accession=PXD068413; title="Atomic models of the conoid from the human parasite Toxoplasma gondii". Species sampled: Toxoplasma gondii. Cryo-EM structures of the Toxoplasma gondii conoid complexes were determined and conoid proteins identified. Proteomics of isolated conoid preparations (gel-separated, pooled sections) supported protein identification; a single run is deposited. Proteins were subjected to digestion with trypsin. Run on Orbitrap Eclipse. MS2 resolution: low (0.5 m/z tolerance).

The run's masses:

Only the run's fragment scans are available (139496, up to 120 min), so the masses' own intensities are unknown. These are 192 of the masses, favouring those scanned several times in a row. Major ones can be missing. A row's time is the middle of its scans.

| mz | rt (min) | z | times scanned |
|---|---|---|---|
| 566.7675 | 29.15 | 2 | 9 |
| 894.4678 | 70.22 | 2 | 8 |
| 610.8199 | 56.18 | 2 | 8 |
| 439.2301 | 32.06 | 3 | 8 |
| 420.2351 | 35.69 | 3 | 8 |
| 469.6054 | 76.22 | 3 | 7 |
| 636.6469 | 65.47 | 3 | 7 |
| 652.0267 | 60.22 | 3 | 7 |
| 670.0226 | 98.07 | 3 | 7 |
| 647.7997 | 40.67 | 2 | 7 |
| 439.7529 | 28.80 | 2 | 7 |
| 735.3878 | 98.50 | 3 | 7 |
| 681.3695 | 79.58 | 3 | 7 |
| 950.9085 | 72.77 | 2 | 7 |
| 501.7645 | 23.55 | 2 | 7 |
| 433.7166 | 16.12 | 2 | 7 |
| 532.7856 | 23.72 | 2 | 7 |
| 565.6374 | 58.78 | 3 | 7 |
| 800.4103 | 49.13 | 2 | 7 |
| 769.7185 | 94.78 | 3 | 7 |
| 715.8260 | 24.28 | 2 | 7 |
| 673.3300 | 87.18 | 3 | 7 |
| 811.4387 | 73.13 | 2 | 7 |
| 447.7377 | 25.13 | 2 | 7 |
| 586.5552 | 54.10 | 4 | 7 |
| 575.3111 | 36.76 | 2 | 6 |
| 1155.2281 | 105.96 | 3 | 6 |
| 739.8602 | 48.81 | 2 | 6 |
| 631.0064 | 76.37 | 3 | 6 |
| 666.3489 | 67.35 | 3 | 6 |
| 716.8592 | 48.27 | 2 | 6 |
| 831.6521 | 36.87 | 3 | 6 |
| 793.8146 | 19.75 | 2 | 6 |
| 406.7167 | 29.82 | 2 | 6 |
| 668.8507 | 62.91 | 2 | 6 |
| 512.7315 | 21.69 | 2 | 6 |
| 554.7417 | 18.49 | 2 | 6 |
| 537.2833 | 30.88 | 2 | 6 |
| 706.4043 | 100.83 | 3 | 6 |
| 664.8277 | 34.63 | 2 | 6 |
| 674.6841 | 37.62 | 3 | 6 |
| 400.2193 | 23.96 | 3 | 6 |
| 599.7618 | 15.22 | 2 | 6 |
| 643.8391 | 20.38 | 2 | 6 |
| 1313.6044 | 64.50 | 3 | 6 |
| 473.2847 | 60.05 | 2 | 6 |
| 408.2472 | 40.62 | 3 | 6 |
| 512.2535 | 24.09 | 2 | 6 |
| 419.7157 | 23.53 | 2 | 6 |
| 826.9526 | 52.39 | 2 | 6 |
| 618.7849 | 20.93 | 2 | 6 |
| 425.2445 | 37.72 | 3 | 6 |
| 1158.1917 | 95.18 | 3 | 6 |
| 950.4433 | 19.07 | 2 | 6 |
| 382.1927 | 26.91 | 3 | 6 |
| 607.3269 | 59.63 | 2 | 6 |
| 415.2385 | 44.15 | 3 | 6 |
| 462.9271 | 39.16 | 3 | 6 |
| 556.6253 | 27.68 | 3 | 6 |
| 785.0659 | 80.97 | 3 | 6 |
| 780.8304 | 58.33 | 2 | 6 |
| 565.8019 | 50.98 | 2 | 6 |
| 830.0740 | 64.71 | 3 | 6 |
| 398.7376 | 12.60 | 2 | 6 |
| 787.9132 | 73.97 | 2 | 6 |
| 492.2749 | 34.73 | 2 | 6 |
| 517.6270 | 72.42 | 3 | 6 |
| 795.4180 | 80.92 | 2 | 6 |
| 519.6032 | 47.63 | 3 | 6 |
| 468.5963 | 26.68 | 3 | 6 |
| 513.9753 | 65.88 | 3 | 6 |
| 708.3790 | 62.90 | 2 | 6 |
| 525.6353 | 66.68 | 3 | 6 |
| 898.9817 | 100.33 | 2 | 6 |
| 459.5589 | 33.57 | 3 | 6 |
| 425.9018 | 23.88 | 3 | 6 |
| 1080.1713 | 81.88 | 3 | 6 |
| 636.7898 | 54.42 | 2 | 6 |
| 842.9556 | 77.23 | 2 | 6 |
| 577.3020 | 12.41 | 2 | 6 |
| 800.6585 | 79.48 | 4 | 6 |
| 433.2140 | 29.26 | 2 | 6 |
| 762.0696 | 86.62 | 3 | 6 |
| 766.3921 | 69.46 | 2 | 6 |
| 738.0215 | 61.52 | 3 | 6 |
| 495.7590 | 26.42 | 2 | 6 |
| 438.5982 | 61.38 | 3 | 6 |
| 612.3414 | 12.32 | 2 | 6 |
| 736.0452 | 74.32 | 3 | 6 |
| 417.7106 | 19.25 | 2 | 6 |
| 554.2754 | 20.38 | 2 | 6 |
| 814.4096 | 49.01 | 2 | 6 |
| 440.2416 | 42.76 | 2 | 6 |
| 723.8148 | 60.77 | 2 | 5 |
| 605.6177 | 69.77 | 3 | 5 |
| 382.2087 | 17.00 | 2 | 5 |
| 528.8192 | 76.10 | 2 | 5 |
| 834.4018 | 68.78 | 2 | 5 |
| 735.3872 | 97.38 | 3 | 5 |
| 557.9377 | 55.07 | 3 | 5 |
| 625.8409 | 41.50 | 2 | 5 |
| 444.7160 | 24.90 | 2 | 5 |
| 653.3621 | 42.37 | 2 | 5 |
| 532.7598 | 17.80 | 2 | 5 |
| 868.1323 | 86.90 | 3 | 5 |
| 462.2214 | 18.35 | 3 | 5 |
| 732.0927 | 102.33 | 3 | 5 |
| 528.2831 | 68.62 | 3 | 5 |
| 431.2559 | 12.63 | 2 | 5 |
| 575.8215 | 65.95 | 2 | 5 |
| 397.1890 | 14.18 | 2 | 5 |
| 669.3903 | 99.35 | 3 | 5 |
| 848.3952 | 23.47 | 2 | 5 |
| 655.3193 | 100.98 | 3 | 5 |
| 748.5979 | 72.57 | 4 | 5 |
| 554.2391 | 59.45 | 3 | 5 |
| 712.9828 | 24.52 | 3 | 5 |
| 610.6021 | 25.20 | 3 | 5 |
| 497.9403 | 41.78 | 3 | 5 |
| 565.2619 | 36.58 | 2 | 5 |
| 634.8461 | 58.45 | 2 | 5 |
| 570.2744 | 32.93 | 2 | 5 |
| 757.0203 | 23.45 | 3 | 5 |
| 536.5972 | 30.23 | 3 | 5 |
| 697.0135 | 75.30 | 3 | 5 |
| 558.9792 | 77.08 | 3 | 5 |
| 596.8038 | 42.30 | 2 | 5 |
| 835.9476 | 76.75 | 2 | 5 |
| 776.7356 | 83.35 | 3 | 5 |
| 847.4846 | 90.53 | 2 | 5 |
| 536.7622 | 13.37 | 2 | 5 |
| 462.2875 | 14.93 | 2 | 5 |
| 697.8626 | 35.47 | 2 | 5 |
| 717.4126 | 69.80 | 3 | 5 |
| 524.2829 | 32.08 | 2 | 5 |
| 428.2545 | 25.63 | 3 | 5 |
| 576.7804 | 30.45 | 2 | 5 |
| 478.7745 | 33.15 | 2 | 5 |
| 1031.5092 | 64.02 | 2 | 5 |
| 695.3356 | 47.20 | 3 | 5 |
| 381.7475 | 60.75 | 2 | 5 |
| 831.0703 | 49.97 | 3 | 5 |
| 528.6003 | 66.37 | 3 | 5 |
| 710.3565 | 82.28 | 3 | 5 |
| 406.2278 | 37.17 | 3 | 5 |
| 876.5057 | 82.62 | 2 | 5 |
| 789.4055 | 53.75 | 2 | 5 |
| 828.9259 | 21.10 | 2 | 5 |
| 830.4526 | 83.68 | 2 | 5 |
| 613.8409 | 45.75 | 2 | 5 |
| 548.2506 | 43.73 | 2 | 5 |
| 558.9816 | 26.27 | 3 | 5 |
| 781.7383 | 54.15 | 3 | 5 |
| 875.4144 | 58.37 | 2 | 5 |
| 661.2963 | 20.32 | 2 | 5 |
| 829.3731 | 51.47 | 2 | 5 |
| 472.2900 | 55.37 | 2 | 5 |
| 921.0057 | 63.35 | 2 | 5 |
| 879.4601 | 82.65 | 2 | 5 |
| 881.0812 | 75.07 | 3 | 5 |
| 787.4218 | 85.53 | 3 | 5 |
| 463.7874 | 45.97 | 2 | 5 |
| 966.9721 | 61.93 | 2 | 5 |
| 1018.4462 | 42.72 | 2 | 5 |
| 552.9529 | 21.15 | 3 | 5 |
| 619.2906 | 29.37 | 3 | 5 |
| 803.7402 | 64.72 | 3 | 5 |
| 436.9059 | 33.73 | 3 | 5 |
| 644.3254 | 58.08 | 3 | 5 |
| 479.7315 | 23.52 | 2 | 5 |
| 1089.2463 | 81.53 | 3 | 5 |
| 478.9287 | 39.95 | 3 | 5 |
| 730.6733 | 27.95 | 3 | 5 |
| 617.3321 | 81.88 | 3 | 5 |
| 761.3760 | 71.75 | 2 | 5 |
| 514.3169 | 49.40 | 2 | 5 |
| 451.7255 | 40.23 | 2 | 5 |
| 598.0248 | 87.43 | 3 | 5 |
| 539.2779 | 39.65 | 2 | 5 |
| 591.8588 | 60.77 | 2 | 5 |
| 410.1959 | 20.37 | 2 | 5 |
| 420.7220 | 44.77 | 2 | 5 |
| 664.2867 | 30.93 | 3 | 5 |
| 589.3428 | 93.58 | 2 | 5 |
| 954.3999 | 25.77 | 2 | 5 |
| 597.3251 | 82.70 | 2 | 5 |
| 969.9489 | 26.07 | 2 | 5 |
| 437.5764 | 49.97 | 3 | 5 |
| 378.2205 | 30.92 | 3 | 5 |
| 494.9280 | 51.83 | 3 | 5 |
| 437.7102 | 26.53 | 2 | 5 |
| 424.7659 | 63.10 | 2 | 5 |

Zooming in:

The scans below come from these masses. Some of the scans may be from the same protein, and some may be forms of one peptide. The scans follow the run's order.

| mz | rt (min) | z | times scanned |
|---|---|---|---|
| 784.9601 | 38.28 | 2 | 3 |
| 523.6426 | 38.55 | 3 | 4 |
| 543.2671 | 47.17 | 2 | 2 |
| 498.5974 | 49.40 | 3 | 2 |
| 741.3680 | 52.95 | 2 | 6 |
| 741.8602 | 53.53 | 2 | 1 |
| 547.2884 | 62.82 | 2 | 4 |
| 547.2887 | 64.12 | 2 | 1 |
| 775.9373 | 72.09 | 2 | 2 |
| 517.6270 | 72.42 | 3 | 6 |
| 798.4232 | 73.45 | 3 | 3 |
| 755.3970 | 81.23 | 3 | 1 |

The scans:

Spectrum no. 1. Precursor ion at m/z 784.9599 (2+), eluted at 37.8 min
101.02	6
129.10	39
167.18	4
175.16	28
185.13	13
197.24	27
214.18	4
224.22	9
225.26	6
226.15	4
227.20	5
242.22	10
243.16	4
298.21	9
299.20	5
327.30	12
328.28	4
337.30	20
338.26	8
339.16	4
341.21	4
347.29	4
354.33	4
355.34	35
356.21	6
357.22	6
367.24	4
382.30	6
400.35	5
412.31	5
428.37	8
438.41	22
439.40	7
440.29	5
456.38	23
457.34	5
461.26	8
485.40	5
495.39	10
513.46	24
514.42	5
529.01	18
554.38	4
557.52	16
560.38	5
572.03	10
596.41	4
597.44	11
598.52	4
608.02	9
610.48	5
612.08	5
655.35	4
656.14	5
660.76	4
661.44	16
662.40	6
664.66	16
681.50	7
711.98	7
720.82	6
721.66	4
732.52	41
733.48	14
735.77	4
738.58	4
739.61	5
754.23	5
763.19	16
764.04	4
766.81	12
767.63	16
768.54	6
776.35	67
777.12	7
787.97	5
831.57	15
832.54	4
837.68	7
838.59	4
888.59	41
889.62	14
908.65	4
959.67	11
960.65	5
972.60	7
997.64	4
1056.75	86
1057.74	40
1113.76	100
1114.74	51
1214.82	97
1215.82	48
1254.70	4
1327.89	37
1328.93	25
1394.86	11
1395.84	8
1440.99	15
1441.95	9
Peptide call: KLLTGPAGVATVNATR
Chance of being right: 99%
Protein: Myosin regulatory light chain, putative (TGME49_315780, A0A125YT29)
Peak identities: 175.16 y1, 224.22 b2-H2O, 242.22 b2, 327.30 a3, 337.30 b3-H2O, 347.29 y3, 355.34 b3, 356.21 b3 13C, 428.37 a4, 438.41 b4-H2O, 456.38 b4, 457.34 b4 13C, 461.26 y4, 485.40 a5, 495.39 b5-H2O, 513.46 b5, 514.42 b5 13C, 529.01 y11++, 557.52 y12++, 560.38 y5, 608.02 y13++, 610.48 b6, 661.44 y6, 662.40 y6 13C, 664.66 y14++, 681.50 b7, 732.52 y7, 733.48 y7 13C, 738.58 b8, 776.35 precursor-H2O++, 831.57 y8, 832.54 y8 13C, 837.68 b9, 838.59 b9 13C, 888.59 y9, 889.62 y9 13C, 908.65 b10, 959.67 y10, 960.65 y10 13C, 1056.75 y11, 1057.74 y11 13C, 1113.76 y12, 1114.74 y12 13C, 1214.82 y13, 1215.82 y13 13C, 1327.89 y14, 1328.93 y14 13C, 1394.86 b15, 1395.84 b15 13C, 1440.99 y15, 1441.95 y15 13C

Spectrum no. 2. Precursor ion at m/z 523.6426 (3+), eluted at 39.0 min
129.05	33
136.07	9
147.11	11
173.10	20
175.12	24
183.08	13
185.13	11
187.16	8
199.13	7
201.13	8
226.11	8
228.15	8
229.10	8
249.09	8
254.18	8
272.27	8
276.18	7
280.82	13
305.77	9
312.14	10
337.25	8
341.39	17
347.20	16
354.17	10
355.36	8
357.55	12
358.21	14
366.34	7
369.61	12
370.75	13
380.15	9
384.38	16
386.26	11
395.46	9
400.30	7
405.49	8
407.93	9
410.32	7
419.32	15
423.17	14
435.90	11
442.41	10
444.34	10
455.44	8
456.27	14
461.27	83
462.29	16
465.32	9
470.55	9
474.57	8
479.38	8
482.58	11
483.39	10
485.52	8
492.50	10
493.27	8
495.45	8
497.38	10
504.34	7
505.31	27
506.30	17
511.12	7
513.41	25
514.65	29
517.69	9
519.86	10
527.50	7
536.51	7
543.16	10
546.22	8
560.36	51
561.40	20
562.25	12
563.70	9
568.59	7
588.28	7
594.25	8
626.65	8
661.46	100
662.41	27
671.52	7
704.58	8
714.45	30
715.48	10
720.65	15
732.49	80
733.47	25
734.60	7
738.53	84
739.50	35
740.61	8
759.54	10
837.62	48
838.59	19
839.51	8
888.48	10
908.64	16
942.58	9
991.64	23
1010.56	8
The same neutral mass as scan 1, at another charge. The peaks in common include scan 1's b10, y1, y3, y4, y5, y6, y7 and y9.
Peptide call: KLLTGPAGVATVNATR
Chance of being right: 99%
Protein: Myosin regulatory light chain, putative (TGME49_315780, A0A125YT29)
Peak identities: 175.12 y1, 276.18 y2, 305.77 b6++, 337.25 b3-H2O, 341.39 b7++, 347.20 y3, 410.32 b9-H2O++, 419.32 b9++, 461.27 y4, 462.29 y4 13C, 495.45 b5-H2O, 505.31 b11++, 513.41 b5, 560.36 y5, 561.40 y5 13C, 661.46 y6, 662.41 y6 13C, 714.45 y7-H2O, 732.49 y7, 733.47 y7 13C, 738.53 b8, 739.50 b8 13C, 837.62 b9, 838.59 b9 13C, 888.48 y9, 908.64 b10, 991.64 b11-H2O

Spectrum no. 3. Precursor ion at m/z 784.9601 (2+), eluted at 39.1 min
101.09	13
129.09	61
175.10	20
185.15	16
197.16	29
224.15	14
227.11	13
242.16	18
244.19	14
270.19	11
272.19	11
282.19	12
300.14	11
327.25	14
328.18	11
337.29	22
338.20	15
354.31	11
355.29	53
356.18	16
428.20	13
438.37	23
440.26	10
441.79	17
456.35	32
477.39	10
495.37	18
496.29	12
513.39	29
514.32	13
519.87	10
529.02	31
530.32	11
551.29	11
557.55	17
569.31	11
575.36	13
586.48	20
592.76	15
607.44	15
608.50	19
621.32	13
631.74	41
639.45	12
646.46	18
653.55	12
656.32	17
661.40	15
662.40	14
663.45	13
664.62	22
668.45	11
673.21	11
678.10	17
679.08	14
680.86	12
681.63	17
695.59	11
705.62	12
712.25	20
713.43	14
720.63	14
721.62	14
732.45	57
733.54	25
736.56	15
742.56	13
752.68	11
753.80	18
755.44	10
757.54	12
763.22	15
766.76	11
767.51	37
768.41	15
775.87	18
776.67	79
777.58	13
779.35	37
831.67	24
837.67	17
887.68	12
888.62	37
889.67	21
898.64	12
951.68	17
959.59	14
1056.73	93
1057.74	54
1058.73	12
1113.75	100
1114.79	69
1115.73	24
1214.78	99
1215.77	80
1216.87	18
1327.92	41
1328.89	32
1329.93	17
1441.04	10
The same neutral mass as scan 2, in a different charge state and at about the same time. The peaks in common include that scan's b5, b9, y1, y6, y7 and y9.
Peptide call: KLLTGPAGVATVNATR
Chance of being right: 99%
Protein: Myosin regulatory light chain, putative (TGME49_315780, A0A125YT29)
Peak identities: 101.09 a1, 175.10 y1, 224.15 b2-H2O, 242.16 b2, 327.25 a3, 337.29 b3-H2O, 355.29 b3, 356.18 b3 13C, 438.37 b4-H2O, 456.35 b4, 495.37 b5-H2O, 513.39 b5, 514.32 b5 13C, 529.02 y11++, 557.55 y12++, 653.55 a7, 661.40 y6, 664.62 b7-NH3 or y14++, 681.63 b7, 720.63 b8-H2O, 732.45 y7, 733.54 y7 13C, 831.67 y8, 837.67 b9, 888.62 y9, 889.67 y9 13C, 959.59 y10, 1056.73 y11, 1057.74 y11 13C, 1113.75 y12, 1114.79 y12 13C, 1214.78 y13, 1215.77 y13 13C, 1327.92 y14, 1328.89 y14 13C, 1441.04 y15

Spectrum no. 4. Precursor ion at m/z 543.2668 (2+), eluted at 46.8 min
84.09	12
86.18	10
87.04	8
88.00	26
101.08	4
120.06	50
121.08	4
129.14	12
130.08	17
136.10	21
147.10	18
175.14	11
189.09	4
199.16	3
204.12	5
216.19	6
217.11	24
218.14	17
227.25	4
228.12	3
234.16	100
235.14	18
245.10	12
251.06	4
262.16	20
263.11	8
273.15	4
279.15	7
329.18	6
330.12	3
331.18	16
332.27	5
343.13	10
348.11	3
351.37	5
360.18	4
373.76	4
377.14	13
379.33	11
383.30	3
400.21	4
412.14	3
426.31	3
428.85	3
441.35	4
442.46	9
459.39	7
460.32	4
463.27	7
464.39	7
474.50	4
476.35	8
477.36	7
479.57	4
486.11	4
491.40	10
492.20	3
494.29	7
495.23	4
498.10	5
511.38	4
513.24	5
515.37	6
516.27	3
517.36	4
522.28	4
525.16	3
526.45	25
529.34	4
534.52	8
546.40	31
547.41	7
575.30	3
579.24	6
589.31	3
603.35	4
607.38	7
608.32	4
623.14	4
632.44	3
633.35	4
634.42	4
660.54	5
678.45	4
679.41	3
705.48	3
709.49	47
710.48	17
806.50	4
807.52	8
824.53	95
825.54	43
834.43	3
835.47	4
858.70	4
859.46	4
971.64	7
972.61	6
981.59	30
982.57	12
Peptide call: NFDYSQLAK
Chance of being right: 99%
Protein: Myosin regulatory light chain, putative (TGME49_315780, A0A125YT29)
Peak identities: 86.18 L/I immonium, 120.06 F immonium, 129.14 y1-H2O, 130.08 y1-NH3, 136.10 Y immonium, 147.10 y1, 218.14 y2, 234.16 a2, 245.10 b2-NH3, 262.16 b2, 331.18 y3, 360.18 b3-NH3, 377.14 b3, 459.39 y4, 522.28 b4-H2O, 529.34 y5-NH3, 534.52 precursor-H2O++, 546.40 y5, 547.41 y5 13C, 709.49 y6, 710.48 y6 13C, 806.50 y7-H2O, 824.53 y7, 825.54 y7 13C

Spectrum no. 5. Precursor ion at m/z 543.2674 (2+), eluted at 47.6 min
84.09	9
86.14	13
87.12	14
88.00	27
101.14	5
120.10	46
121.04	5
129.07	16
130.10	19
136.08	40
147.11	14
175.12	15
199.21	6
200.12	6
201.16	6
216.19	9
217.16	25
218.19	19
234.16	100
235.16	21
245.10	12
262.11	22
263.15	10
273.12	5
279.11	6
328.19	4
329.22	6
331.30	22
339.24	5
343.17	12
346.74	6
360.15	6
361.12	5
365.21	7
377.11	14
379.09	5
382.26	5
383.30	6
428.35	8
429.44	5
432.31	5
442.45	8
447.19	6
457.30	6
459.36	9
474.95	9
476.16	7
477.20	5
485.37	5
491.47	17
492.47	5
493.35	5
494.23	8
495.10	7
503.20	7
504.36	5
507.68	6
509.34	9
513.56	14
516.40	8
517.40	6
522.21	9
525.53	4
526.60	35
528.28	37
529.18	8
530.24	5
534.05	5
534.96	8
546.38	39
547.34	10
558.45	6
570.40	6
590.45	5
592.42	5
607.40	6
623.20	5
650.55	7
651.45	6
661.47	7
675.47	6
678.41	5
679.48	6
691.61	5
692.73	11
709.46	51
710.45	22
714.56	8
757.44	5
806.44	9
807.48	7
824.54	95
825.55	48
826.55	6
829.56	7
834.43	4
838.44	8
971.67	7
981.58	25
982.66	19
Same precursor as scan 4. The peaks in common include scan 4's b3, y1, y2, y3, y4, y5, y6 and y7.
Peptide call: NFDYSQLAK
Chance of being right: 99%
Protein: Myosin regulatory light chain, putative (TGME49_315780, A0A125YT29)
Peak identities: 86.14 L/I immonium, 87.12 a1, 120.10 F immonium, 129.07 y1-H2O, 130.10 y1-NH3, 136.08 Y immonium, 147.11 y1, 218.19 y2, 234.16 a2, 245.10 b2-NH3, 262.11 b2, 331.30 y3, 360.15 b3-NH3, 377.11 b3, 459.36 y4, 522.21 b4-H2O, 546.38 y5, 547.34 y5 13C, 709.46 y6, 710.45 y6 13C, 806.44 y7-H2O, 824.54 y7, 825.55 y7 13C

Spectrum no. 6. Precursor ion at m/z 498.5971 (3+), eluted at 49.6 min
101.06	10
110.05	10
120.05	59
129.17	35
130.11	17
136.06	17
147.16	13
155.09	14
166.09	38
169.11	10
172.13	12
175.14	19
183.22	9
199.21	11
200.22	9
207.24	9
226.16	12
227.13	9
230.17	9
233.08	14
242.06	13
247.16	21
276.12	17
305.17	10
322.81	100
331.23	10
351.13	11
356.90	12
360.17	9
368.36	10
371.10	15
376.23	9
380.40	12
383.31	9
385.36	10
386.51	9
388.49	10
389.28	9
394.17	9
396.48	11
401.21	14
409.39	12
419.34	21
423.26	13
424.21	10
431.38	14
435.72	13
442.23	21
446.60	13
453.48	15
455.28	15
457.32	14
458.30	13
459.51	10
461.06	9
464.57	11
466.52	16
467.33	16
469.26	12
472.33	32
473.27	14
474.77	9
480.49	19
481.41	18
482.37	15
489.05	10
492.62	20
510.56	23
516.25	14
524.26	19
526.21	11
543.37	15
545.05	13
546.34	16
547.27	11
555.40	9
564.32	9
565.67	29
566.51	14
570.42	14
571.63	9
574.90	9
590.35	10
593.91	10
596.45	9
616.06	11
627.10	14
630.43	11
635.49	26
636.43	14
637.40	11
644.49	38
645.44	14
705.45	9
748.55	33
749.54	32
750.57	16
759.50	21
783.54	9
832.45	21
Peptide call: QAFQLFDPKNTGK
Chance of being right: 99%
Protein: Myosin regulatory light chain, putative (TGME49_315780, A0A125YT29)
Peak identities: 120.05 F immonium, 129.17 y1-H2O, 147.16 y1, 305.17 y3, 322.81 y6++, 368.36 b6++, 380.40 y7++, 419.34 y4, 510.56 y9++, 644.49 y6, 645.44 y6 13C, 759.50 y7

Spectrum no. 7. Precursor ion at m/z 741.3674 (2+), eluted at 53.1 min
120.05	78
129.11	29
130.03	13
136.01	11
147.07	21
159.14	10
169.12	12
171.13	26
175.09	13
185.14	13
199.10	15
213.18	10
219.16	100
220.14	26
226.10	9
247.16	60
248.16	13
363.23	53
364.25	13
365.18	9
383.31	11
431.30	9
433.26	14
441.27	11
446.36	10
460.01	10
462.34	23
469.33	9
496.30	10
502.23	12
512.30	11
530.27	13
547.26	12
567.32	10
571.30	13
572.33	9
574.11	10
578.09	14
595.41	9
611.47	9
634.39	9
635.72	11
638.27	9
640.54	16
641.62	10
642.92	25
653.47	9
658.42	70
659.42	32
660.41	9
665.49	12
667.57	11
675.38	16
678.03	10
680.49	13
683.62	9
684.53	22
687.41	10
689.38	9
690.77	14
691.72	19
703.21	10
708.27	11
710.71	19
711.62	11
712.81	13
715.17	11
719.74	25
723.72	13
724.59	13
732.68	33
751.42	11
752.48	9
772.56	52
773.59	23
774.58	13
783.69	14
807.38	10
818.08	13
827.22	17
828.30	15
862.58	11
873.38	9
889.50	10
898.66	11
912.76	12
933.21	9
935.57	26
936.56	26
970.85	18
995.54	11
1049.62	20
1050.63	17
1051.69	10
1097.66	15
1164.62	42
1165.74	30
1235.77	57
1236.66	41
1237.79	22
Peptide call: VFADNYNPVVSEK
Chance of being right: 99%
Protein: Myosin regulatory light chain, putative (TGME49_315780, A0A125YT29)
Peak identities: 120.05 F immonium, 136.01 Y immonium, 147.07 y1, 219.16 a2, 247.16 b2, 363.23 y3, 364.25 y3 13C, 433.26 b4, 462.34 y4, 530.27 b5-NH3, 547.26 b5, 658.42 y6, 659.42 y6 13C, 732.68 precursor-H2O++, 772.56 y7, 773.59 y7 13C, 807.38 b7-NH3, 935.57 y8, 1049.62 y9, 1164.62 y10, 1165.74 y10 13C, 1235.77 y11, 1236.66 y11 13C

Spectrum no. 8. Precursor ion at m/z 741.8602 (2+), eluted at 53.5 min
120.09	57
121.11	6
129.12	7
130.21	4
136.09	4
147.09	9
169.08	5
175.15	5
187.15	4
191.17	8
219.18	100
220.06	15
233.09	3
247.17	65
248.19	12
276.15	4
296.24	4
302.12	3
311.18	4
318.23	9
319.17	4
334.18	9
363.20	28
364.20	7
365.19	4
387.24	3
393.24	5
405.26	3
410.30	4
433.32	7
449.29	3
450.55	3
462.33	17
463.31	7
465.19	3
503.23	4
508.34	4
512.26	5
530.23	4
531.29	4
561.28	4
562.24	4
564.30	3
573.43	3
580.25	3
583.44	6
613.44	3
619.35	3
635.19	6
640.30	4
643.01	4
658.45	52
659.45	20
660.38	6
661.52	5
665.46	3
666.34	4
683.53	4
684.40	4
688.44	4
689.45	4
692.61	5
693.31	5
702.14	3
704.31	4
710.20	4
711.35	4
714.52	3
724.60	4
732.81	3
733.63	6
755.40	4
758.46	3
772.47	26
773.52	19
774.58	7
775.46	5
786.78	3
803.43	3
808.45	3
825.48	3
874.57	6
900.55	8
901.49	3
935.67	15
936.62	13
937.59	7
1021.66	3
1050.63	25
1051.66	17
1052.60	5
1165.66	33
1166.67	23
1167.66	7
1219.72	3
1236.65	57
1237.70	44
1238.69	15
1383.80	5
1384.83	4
Compared with scan 7, the neutral mass is about 0.99 Da heavier. Recurring here: scan 7's b2, b4, y1, y3, y4, y6, y7 and y8.
Peptide call: VFADN(deam)YNPVVSEK
Chance of being right: 50%
Runners-up: VFADNYN(deam)PVVSEK [45%]
Same sequence; the site is what is uncertain.
Protein: Myosin regulatory light chain, putative (TGME49_315780, A0A125YT29)
Peak identities (top candidate): 120.09 F immonium, 129.12 y1-H2O, 136.09 Y immonium, 147.09 y1, 219.18 a2, 247.17 b2, 276.15 y2, 318.23 b3, 363.20 y3, 364.20 y3 13C, 405.26 a4, 433.32 b4, 462.33 y4, 463.31 y4 13C, 530.23 b5-H2O, 658.45 y6, 659.45 y6 13C, 693.31 b6-H2O, 772.47 y7, 808.45 b7-NH3, 825.48 b7, 935.67 y8, 1021.66 b9, 1050.63 y9, 1051.66 y9 13C, 1165.66 y10, 1166.67 y10 13C, 1236.65 y11, 1237.70 y11 13C, 1383.80 y12, 1384.83 y12 13C

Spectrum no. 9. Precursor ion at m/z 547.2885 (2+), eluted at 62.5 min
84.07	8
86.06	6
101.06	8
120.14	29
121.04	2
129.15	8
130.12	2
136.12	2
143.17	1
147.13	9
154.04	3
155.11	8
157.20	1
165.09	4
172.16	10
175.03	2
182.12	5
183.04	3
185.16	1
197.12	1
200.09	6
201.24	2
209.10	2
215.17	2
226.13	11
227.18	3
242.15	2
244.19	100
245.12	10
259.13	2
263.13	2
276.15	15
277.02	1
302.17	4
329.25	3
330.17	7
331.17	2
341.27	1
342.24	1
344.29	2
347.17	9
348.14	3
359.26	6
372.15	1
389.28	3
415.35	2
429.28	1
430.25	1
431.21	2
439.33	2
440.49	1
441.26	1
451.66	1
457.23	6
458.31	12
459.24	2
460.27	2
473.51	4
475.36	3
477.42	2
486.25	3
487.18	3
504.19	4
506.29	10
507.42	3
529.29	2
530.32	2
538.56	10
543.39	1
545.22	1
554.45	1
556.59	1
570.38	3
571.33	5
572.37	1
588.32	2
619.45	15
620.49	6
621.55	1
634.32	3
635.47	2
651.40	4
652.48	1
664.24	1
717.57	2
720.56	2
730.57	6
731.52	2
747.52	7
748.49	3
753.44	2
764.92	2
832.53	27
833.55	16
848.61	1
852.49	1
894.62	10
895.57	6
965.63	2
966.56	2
Against scan 6, this peptide measures about 400.21 Da lighter. The peaks in common include scan 6's y1. Shifted by that mass: that scan's y6 to 244.19 (y2 here), y7 to 359.26 (y3 here).
Peptide call: QAFQLFDPK
Chance of being right: 99%
Protein: Myosin regulatory light chain, putative (TGME49_315780, A0A125YT29)
Peak identities: 86.06 L/I immonium, 101.06 a1, 120.14 F immonium, 129.15 y1-H2O, 147.13 y1, 172.16 a2, 182.12 b2-H2O, 200.09 b2, 226.13 y2-H2O, 244.19 y2, 329.25 b3-H2O, 330.17 b3-NH3, 347.17 b3, 359.26 y3, 457.23 b4-H2O, 458.31 b4-NH3, 459.24 b4-NH3 13C, 475.36 b4, 506.29 y4, 507.42 y4 13C, 538.56 precursor-H2O++, 570.38 b5-H2O, 571.33 b5-NH3, 572.37 b5-NH3 13C, 619.45 y5, 620.49 y5 13C, 747.52 y6, 748.49 y6 13C, 832.53 b7-H2O, 833.55 b7-H2O 13C, 894.62 y7, 895.57 y7 13C, 965.63 y8

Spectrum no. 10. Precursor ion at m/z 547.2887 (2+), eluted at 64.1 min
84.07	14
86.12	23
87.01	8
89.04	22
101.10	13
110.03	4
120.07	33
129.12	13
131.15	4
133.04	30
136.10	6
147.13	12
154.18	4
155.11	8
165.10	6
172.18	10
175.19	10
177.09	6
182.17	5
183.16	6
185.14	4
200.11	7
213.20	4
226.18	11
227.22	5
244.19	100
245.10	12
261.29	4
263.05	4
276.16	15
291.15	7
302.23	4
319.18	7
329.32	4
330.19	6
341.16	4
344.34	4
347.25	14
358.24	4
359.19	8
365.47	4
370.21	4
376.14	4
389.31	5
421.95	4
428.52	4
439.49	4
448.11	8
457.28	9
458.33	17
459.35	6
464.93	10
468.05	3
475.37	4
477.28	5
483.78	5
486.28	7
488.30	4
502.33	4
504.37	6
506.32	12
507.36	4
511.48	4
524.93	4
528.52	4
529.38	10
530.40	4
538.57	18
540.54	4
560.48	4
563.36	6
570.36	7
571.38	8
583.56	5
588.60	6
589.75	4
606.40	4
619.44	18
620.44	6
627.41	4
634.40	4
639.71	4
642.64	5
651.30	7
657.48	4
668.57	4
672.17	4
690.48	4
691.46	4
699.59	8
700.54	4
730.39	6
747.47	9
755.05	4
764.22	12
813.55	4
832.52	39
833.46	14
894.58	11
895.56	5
The same precursor as scan 9, but 2 min later. Shared peaks include scan 9's b4, y1, y2, y3, y4, y5, y6 and y7.
Peptide call: QAFQLFDPK
Chance of being right: 99%
Protein: Myosin regulatory light chain, putative (TGME49_315780, A0A125YT29)
Peak identities: 86.12 L/I immonium, 101.10 a1, 120.07 F immonium, 129.12 y1-H2O, 147.13 y1, 172.18 a2, 182.17 b2-H2O, 183.16 b2-NH3, 200.11 b2, 226.18 y2-H2O, 244.19 y2, 319.18 a3, 330.19 b3-NH3, 347.25 b3, 359.19 y3, 457.28 b4-H2O, 458.33 b4-NH3, 459.35 b4-NH3 13C, 475.37 b4, 488.30 y4-H2O, 506.32 y4, 507.36 y4 13C, 538.57 precursor-H2O++, 570.36 b5-H2O, 571.38 b5-NH3, 619.44 y5, 620.44 y5 13C, 747.47 y6, 832.52 b7-H2O, 894.58 y7, 895.56 y7 13C

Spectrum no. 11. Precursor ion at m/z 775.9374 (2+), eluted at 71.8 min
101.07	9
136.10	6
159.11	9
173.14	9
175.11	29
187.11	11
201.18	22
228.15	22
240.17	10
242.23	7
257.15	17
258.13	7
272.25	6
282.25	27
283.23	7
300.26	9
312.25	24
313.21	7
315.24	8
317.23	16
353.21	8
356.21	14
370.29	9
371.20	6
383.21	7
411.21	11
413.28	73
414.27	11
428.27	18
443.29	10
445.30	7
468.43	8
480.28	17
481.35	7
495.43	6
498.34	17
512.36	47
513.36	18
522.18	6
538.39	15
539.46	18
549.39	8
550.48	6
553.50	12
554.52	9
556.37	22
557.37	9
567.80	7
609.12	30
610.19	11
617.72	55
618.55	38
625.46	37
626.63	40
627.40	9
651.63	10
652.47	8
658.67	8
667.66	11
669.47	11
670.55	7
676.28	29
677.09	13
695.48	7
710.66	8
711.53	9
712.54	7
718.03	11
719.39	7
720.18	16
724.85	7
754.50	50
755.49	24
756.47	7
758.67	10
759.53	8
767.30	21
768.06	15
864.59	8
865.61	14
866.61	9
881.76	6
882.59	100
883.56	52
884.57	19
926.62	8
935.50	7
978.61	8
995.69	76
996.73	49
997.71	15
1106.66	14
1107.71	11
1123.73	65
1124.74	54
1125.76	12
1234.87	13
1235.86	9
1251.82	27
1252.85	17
Peptide call: LSVQQLQEIVTHR
Chance of being right: 99%
Protein: Myosin regulatory light chain, putative (TGME49_315780, A0A125YT29)
Peak identities: 173.14 a2, 175.11 y1, 201.18 b2, 272.25 a3, 282.25 b3-H2O, 300.26 b3, 312.25 y2, 411.21 b4-NH3, 413.28 y3, 414.27 y3 13C, 428.27 b4, 495.43 y4-NH3, 498.34 y8++, 512.36 y4, 513.36 y4 13C, 538.39 b5-H2O, 556.37 b5, 557.37 b5 13C, 625.46 y5, 626.63 y10++, 669.47 b6, 719.39 y12++, 754.50 y6, 755.49 y6 13C, 767.30 precursor-H2O++, 864.59 y7-H2O, 882.59 y7, 883.56 y7 13C, 926.62 b8, 978.61 y8-NH3, 995.69 y8, 996.73 y8 13C, 1106.66 y9-NH3, 1107.71 y9-NH3 13C, 1123.73 y9, 1124.74 y9 13C, 1251.82 y10, 1252.85 y10 13C

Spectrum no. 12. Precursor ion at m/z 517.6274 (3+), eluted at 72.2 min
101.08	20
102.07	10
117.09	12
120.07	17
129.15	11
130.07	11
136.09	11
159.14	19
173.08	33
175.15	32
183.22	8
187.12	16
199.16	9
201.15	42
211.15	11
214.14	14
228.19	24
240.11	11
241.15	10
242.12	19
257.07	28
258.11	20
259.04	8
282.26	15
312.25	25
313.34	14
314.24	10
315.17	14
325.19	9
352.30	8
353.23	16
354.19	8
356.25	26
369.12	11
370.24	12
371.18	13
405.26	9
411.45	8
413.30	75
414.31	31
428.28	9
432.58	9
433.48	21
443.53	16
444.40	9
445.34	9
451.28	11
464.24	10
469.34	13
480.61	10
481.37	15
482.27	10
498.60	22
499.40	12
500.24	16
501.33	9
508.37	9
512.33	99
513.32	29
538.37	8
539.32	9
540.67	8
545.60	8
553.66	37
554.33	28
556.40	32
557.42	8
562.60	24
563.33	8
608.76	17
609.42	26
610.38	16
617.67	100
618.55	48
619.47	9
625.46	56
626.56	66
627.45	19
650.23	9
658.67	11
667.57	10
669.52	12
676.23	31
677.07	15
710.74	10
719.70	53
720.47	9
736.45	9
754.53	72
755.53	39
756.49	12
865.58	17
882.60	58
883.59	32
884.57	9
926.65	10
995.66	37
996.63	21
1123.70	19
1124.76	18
The same neutral mass as scan 11, in a different charge state and at about the same time. Recurring here: that scan's y5, y6, y7, y8, y8++, y9, y10++ and y12++.
Peptide call: LSVQQLQEIVTHR
Chance of being right: 99%
Protein: Myosin regulatory light chain, putative (TGME49_315780, A0A125YT29)
Peak identities: 173.08 a2, 175.15 y1, 183.22 b2-H2O, 201.15 b2, 282.26 b3-H2O, 312.25 y2, 413.30 y3, 428.28 b4, 498.60 y8++, 512.33 y4, 513.32 y4 13C, 538.37 b5-H2O, 539.32 b5-NH3, 556.40 b5, 557.42 b5 13C, 562.60 y9++, 625.46 y5, 626.56 y10++, 669.52 b6, 676.23 y11++, 719.70 y12++, 754.53 y6, 755.53 y6 13C, 882.60 y7, 883.59 y7 13C, 926.65 b8, 995.66 y8, 996.63 y8 13C, 1123.70 y9

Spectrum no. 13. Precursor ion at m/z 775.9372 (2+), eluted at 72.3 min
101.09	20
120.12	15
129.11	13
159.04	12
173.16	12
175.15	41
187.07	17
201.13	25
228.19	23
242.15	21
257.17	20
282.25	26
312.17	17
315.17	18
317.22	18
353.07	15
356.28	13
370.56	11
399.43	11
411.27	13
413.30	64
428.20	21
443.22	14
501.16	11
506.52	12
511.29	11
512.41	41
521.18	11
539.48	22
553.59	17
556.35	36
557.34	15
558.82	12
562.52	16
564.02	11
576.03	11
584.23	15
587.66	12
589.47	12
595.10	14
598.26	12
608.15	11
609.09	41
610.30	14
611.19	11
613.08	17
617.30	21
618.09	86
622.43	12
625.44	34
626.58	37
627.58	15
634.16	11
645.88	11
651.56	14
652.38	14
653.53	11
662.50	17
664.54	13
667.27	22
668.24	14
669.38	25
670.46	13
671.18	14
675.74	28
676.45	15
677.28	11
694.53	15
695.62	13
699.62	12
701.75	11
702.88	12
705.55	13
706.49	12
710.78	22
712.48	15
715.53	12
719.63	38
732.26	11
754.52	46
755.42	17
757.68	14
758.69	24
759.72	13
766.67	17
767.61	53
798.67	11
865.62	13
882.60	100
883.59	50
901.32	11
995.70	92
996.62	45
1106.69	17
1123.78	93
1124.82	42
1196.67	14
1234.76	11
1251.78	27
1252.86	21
Same precursor as scan 11 and at about the same time. Shared peaks include scan 11's y5, y6, y7, y8, y9, y10, y10++ and y12++.
Peptide call: LSVQQLQEIVTHR
Chance of being right: 99%
Protein: Myosin regulatory light chain, putative (TGME49_315780, A0A125YT29)
Peak identities: 173.16 a2, 175.15 y1, 201.13 b2, 282.25 b3-H2O, 312.17 y2, 411.27 b4-NH3, 413.30 y3, 428.20 b4, 512.41 y4, 556.35 b5, 557.34 b5 13C, 562.52 y9++, 625.44 y5, 626.58 y10++, 651.56 b6-H2O, 669.38 b6, 670.46 b6 13C, 719.63 y12++, 754.52 y6, 755.42 y6 13C, 882.60 y7, 883.59 y7 13C, 995.70 y8, 996.62 y8 13C, 1106.69 y9-NH3, 1123.78 y9, 1124.82 y9 13C, 1234.76 y10-NH3, 1251.78 y10, 1252.86 y10 13C

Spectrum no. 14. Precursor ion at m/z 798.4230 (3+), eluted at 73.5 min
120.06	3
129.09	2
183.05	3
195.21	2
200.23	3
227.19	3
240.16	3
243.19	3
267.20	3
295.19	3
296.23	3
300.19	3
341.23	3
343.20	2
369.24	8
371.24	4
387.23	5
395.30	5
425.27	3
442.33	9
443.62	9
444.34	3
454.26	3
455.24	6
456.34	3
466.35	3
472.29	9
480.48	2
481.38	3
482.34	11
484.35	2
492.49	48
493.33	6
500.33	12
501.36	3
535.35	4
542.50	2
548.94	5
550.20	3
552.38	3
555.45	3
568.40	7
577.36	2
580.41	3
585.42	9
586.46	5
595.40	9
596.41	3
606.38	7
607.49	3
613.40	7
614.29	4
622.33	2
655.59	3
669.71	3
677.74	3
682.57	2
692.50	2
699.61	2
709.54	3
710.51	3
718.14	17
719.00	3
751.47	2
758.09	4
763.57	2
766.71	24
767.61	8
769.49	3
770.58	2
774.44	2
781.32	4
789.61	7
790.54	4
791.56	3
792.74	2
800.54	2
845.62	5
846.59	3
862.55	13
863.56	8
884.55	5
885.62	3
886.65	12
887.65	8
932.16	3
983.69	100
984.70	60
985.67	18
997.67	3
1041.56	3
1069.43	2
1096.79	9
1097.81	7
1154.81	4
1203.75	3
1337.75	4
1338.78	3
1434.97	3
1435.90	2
Peptide call: KQPPSGPVAPPPNEIN(deam)FQVFTK
Chance of being right: 90%
Runners-up: KQPPSGPVAPPPN(deam)EINFQVFTK [5%]
Same sequence; the site is what is uncertain.
Protein: Myosin regulatory light chain, putative (TGME49_315780, A0A125YT29)
Peak identities (top candidate): 120.06 F immonium, 240.16 b2-NH3, 395.30 y3, 595.40 b6, 596.41 b6 13C, 622.33 y5, 692.50 b7, 718.14 y12++, 766.71 y13++, 769.49 y6, 774.44 b8-NH3, 862.55 b9, 863.56 b9 13C, 884.55 y7, 885.62 y7 13C, 886.65 b17++, 997.67 y8, 1337.75 y11, 1338.78 y11 13C

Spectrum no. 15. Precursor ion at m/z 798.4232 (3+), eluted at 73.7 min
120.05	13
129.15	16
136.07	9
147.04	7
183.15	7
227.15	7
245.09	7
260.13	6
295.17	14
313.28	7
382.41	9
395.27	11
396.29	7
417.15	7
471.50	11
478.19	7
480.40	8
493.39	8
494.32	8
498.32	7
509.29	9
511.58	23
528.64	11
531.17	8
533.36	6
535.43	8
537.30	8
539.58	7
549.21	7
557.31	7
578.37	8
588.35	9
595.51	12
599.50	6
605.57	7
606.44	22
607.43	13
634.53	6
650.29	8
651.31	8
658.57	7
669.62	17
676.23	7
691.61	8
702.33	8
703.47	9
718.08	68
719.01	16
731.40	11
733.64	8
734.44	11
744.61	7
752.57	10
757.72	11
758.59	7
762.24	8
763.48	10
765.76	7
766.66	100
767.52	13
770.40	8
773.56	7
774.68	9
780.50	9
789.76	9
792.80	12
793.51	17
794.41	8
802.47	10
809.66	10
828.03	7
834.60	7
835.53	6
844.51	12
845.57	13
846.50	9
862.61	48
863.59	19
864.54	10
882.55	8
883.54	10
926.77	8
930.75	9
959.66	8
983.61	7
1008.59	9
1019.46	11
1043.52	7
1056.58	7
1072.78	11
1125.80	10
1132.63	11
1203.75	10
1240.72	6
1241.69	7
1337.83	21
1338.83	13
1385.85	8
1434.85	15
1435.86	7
Same precursor as scan 14 and at about the same time. A modification may sit on another residue here, which would move the fragments between the two sites. Recurring here: that scan's b6, b9, y3, y11, y12++ and y13++.
Peptide call: KQPPSGPVAPPPN(deam)EINFQVFTK
Chance of being right: 75%
Runners-up: KQPPSGPVAPPPNEINFQ(deam)VFTK [15%]; KQPPSGPVAPPPNEIN(deam)FQVFTK [5%]
Same sequence; the site is what is uncertain.
Protein: Myosin regulatory light chain, putative (TGME49_315780, A0A125YT29)
Peak identities (top candidate): 120.05 F immonium, 129.15 b2++ or y1-H2O, 147.04 y1, 395.27 y3, 480.40 b10++, 494.32 y4, 578.37 b6-NH3, 595.51 b6, 669.62 y11++, 718.08 y12++, 752.57 y6-NH3, 757.72 y13-H2O++, 766.66 y13++, 773.56 b8-H2O, 792.80 precursor-H2O+++, 834.60 a9, 844.51 b9-H2O, 845.57 b9-NH3, 846.50 b9-NH3 13C, 862.61 b9, 863.59 b9 13C, 883.54 y7, 959.66 b10, 1056.58 b11, 1125.80 y9, 1240.72 y10, 1337.83 y11, 1338.83 y11 13C, 1434.85 y12, 1435.86 y12 13C

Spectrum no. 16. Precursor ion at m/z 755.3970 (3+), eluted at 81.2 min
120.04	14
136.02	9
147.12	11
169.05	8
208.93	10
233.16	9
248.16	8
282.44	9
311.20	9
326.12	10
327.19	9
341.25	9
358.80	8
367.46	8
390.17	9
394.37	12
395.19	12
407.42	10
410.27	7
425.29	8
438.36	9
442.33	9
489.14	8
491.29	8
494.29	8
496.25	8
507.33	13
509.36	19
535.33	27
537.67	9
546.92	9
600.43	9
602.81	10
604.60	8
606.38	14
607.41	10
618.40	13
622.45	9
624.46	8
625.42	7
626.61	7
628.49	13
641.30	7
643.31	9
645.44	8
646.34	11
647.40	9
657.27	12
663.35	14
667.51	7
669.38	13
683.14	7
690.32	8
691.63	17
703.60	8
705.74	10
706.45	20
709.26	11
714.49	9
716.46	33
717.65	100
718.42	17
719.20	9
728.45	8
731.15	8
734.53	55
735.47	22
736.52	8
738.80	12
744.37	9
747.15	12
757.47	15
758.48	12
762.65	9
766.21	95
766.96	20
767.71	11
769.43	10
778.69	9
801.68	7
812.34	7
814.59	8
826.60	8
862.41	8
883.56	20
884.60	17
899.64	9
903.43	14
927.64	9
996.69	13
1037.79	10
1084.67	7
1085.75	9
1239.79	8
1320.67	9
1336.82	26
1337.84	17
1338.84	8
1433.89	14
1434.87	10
Against scan 14, the neutral mass is about 129.08 Da lighter. Shared peaks include scan 14's y5, y6 and y12++.
Peptide call: QPPSGPVAPPPNEINFQVFTK
Chance of being right: 99%
Protein: Myosin regulatory light chain, putative (TGME49_315780, A0A125YT29)
Peak identities: 147.12 y1, 410.27 b4, 442.33 y7++, 494.29 y4, 604.60 y5-H2O, 622.45 y5, 645.44 b7-H2O, 691.63 b14++, 716.46 b8-H2O, 717.65 y12++, 734.53 b8, 735.47 b8 13C, 766.21 y13++, 769.43 y6, 801.68 y14++, 883.56 y7, 899.64 y16++, 996.69 y8, 1239.79 y10, 1336.82 y11, 1337.84 y11 13C, 1433.89 y12, 1434.87 y12 13C

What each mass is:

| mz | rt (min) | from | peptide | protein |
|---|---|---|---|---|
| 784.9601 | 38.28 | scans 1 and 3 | KLLTGPAGVATVNATR | Myosin regulatory light chain, putative (A0A125YT29) |
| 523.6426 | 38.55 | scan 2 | KLLTGPAGVATVNATR | Myosin regulatory light chain, putative (A0A125YT29) |
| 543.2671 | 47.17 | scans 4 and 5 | NFDYSQLAK | Myosin regulatory light chain, putative (A0A125YT29) |
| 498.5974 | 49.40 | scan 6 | QAFQLFDPKNTGK | Myosin regulatory light chain, putative (A0A125YT29) |
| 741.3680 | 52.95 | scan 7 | VFADNYNPVVSEK | Myosin regulatory light chain, putative (A0A125YT29) |
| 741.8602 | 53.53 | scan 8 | VFADN(deam)YNPVVSEK (site uncertain) | Myosin regulatory light chain, putative (A0A125YT29) |
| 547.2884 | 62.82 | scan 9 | QAFQLFDPK | Myosin regulatory light chain, putative (A0A125YT29) |
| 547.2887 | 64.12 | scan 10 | QAFQLFDPK | Myosin regulatory light chain, putative (A0A125YT29) |
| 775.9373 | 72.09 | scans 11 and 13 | LSVQQLQEIVTHR | Myosin regulatory light chain, putative (A0A125YT29) |
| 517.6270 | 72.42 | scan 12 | LSVQQLQEIVTHR | Myosin regulatory light chain, putative (A0A125YT29) |
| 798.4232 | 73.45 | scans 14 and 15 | KQPPSGPVAPPPNEIN(deam)FQVFTK (site uncertain) | Myosin regulatory light chain, putative (A0A125YT29) |
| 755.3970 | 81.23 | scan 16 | QPPSGPVAPPPNEINFQVFTK | Myosin regulatory light chain, putative (A0A125YT29) |

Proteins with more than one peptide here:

- Scans 1, 2, 3, 4, 5, 6, 7, 8, 9, 10, 11, 12, 13, 14, 15 and 16: 8 peptides of Myosin regulatory light chain, putative (TGME49_315780, A0A125YT29). These scans cover residues 96-130, 134-159 and 182-206 of its 206 residues.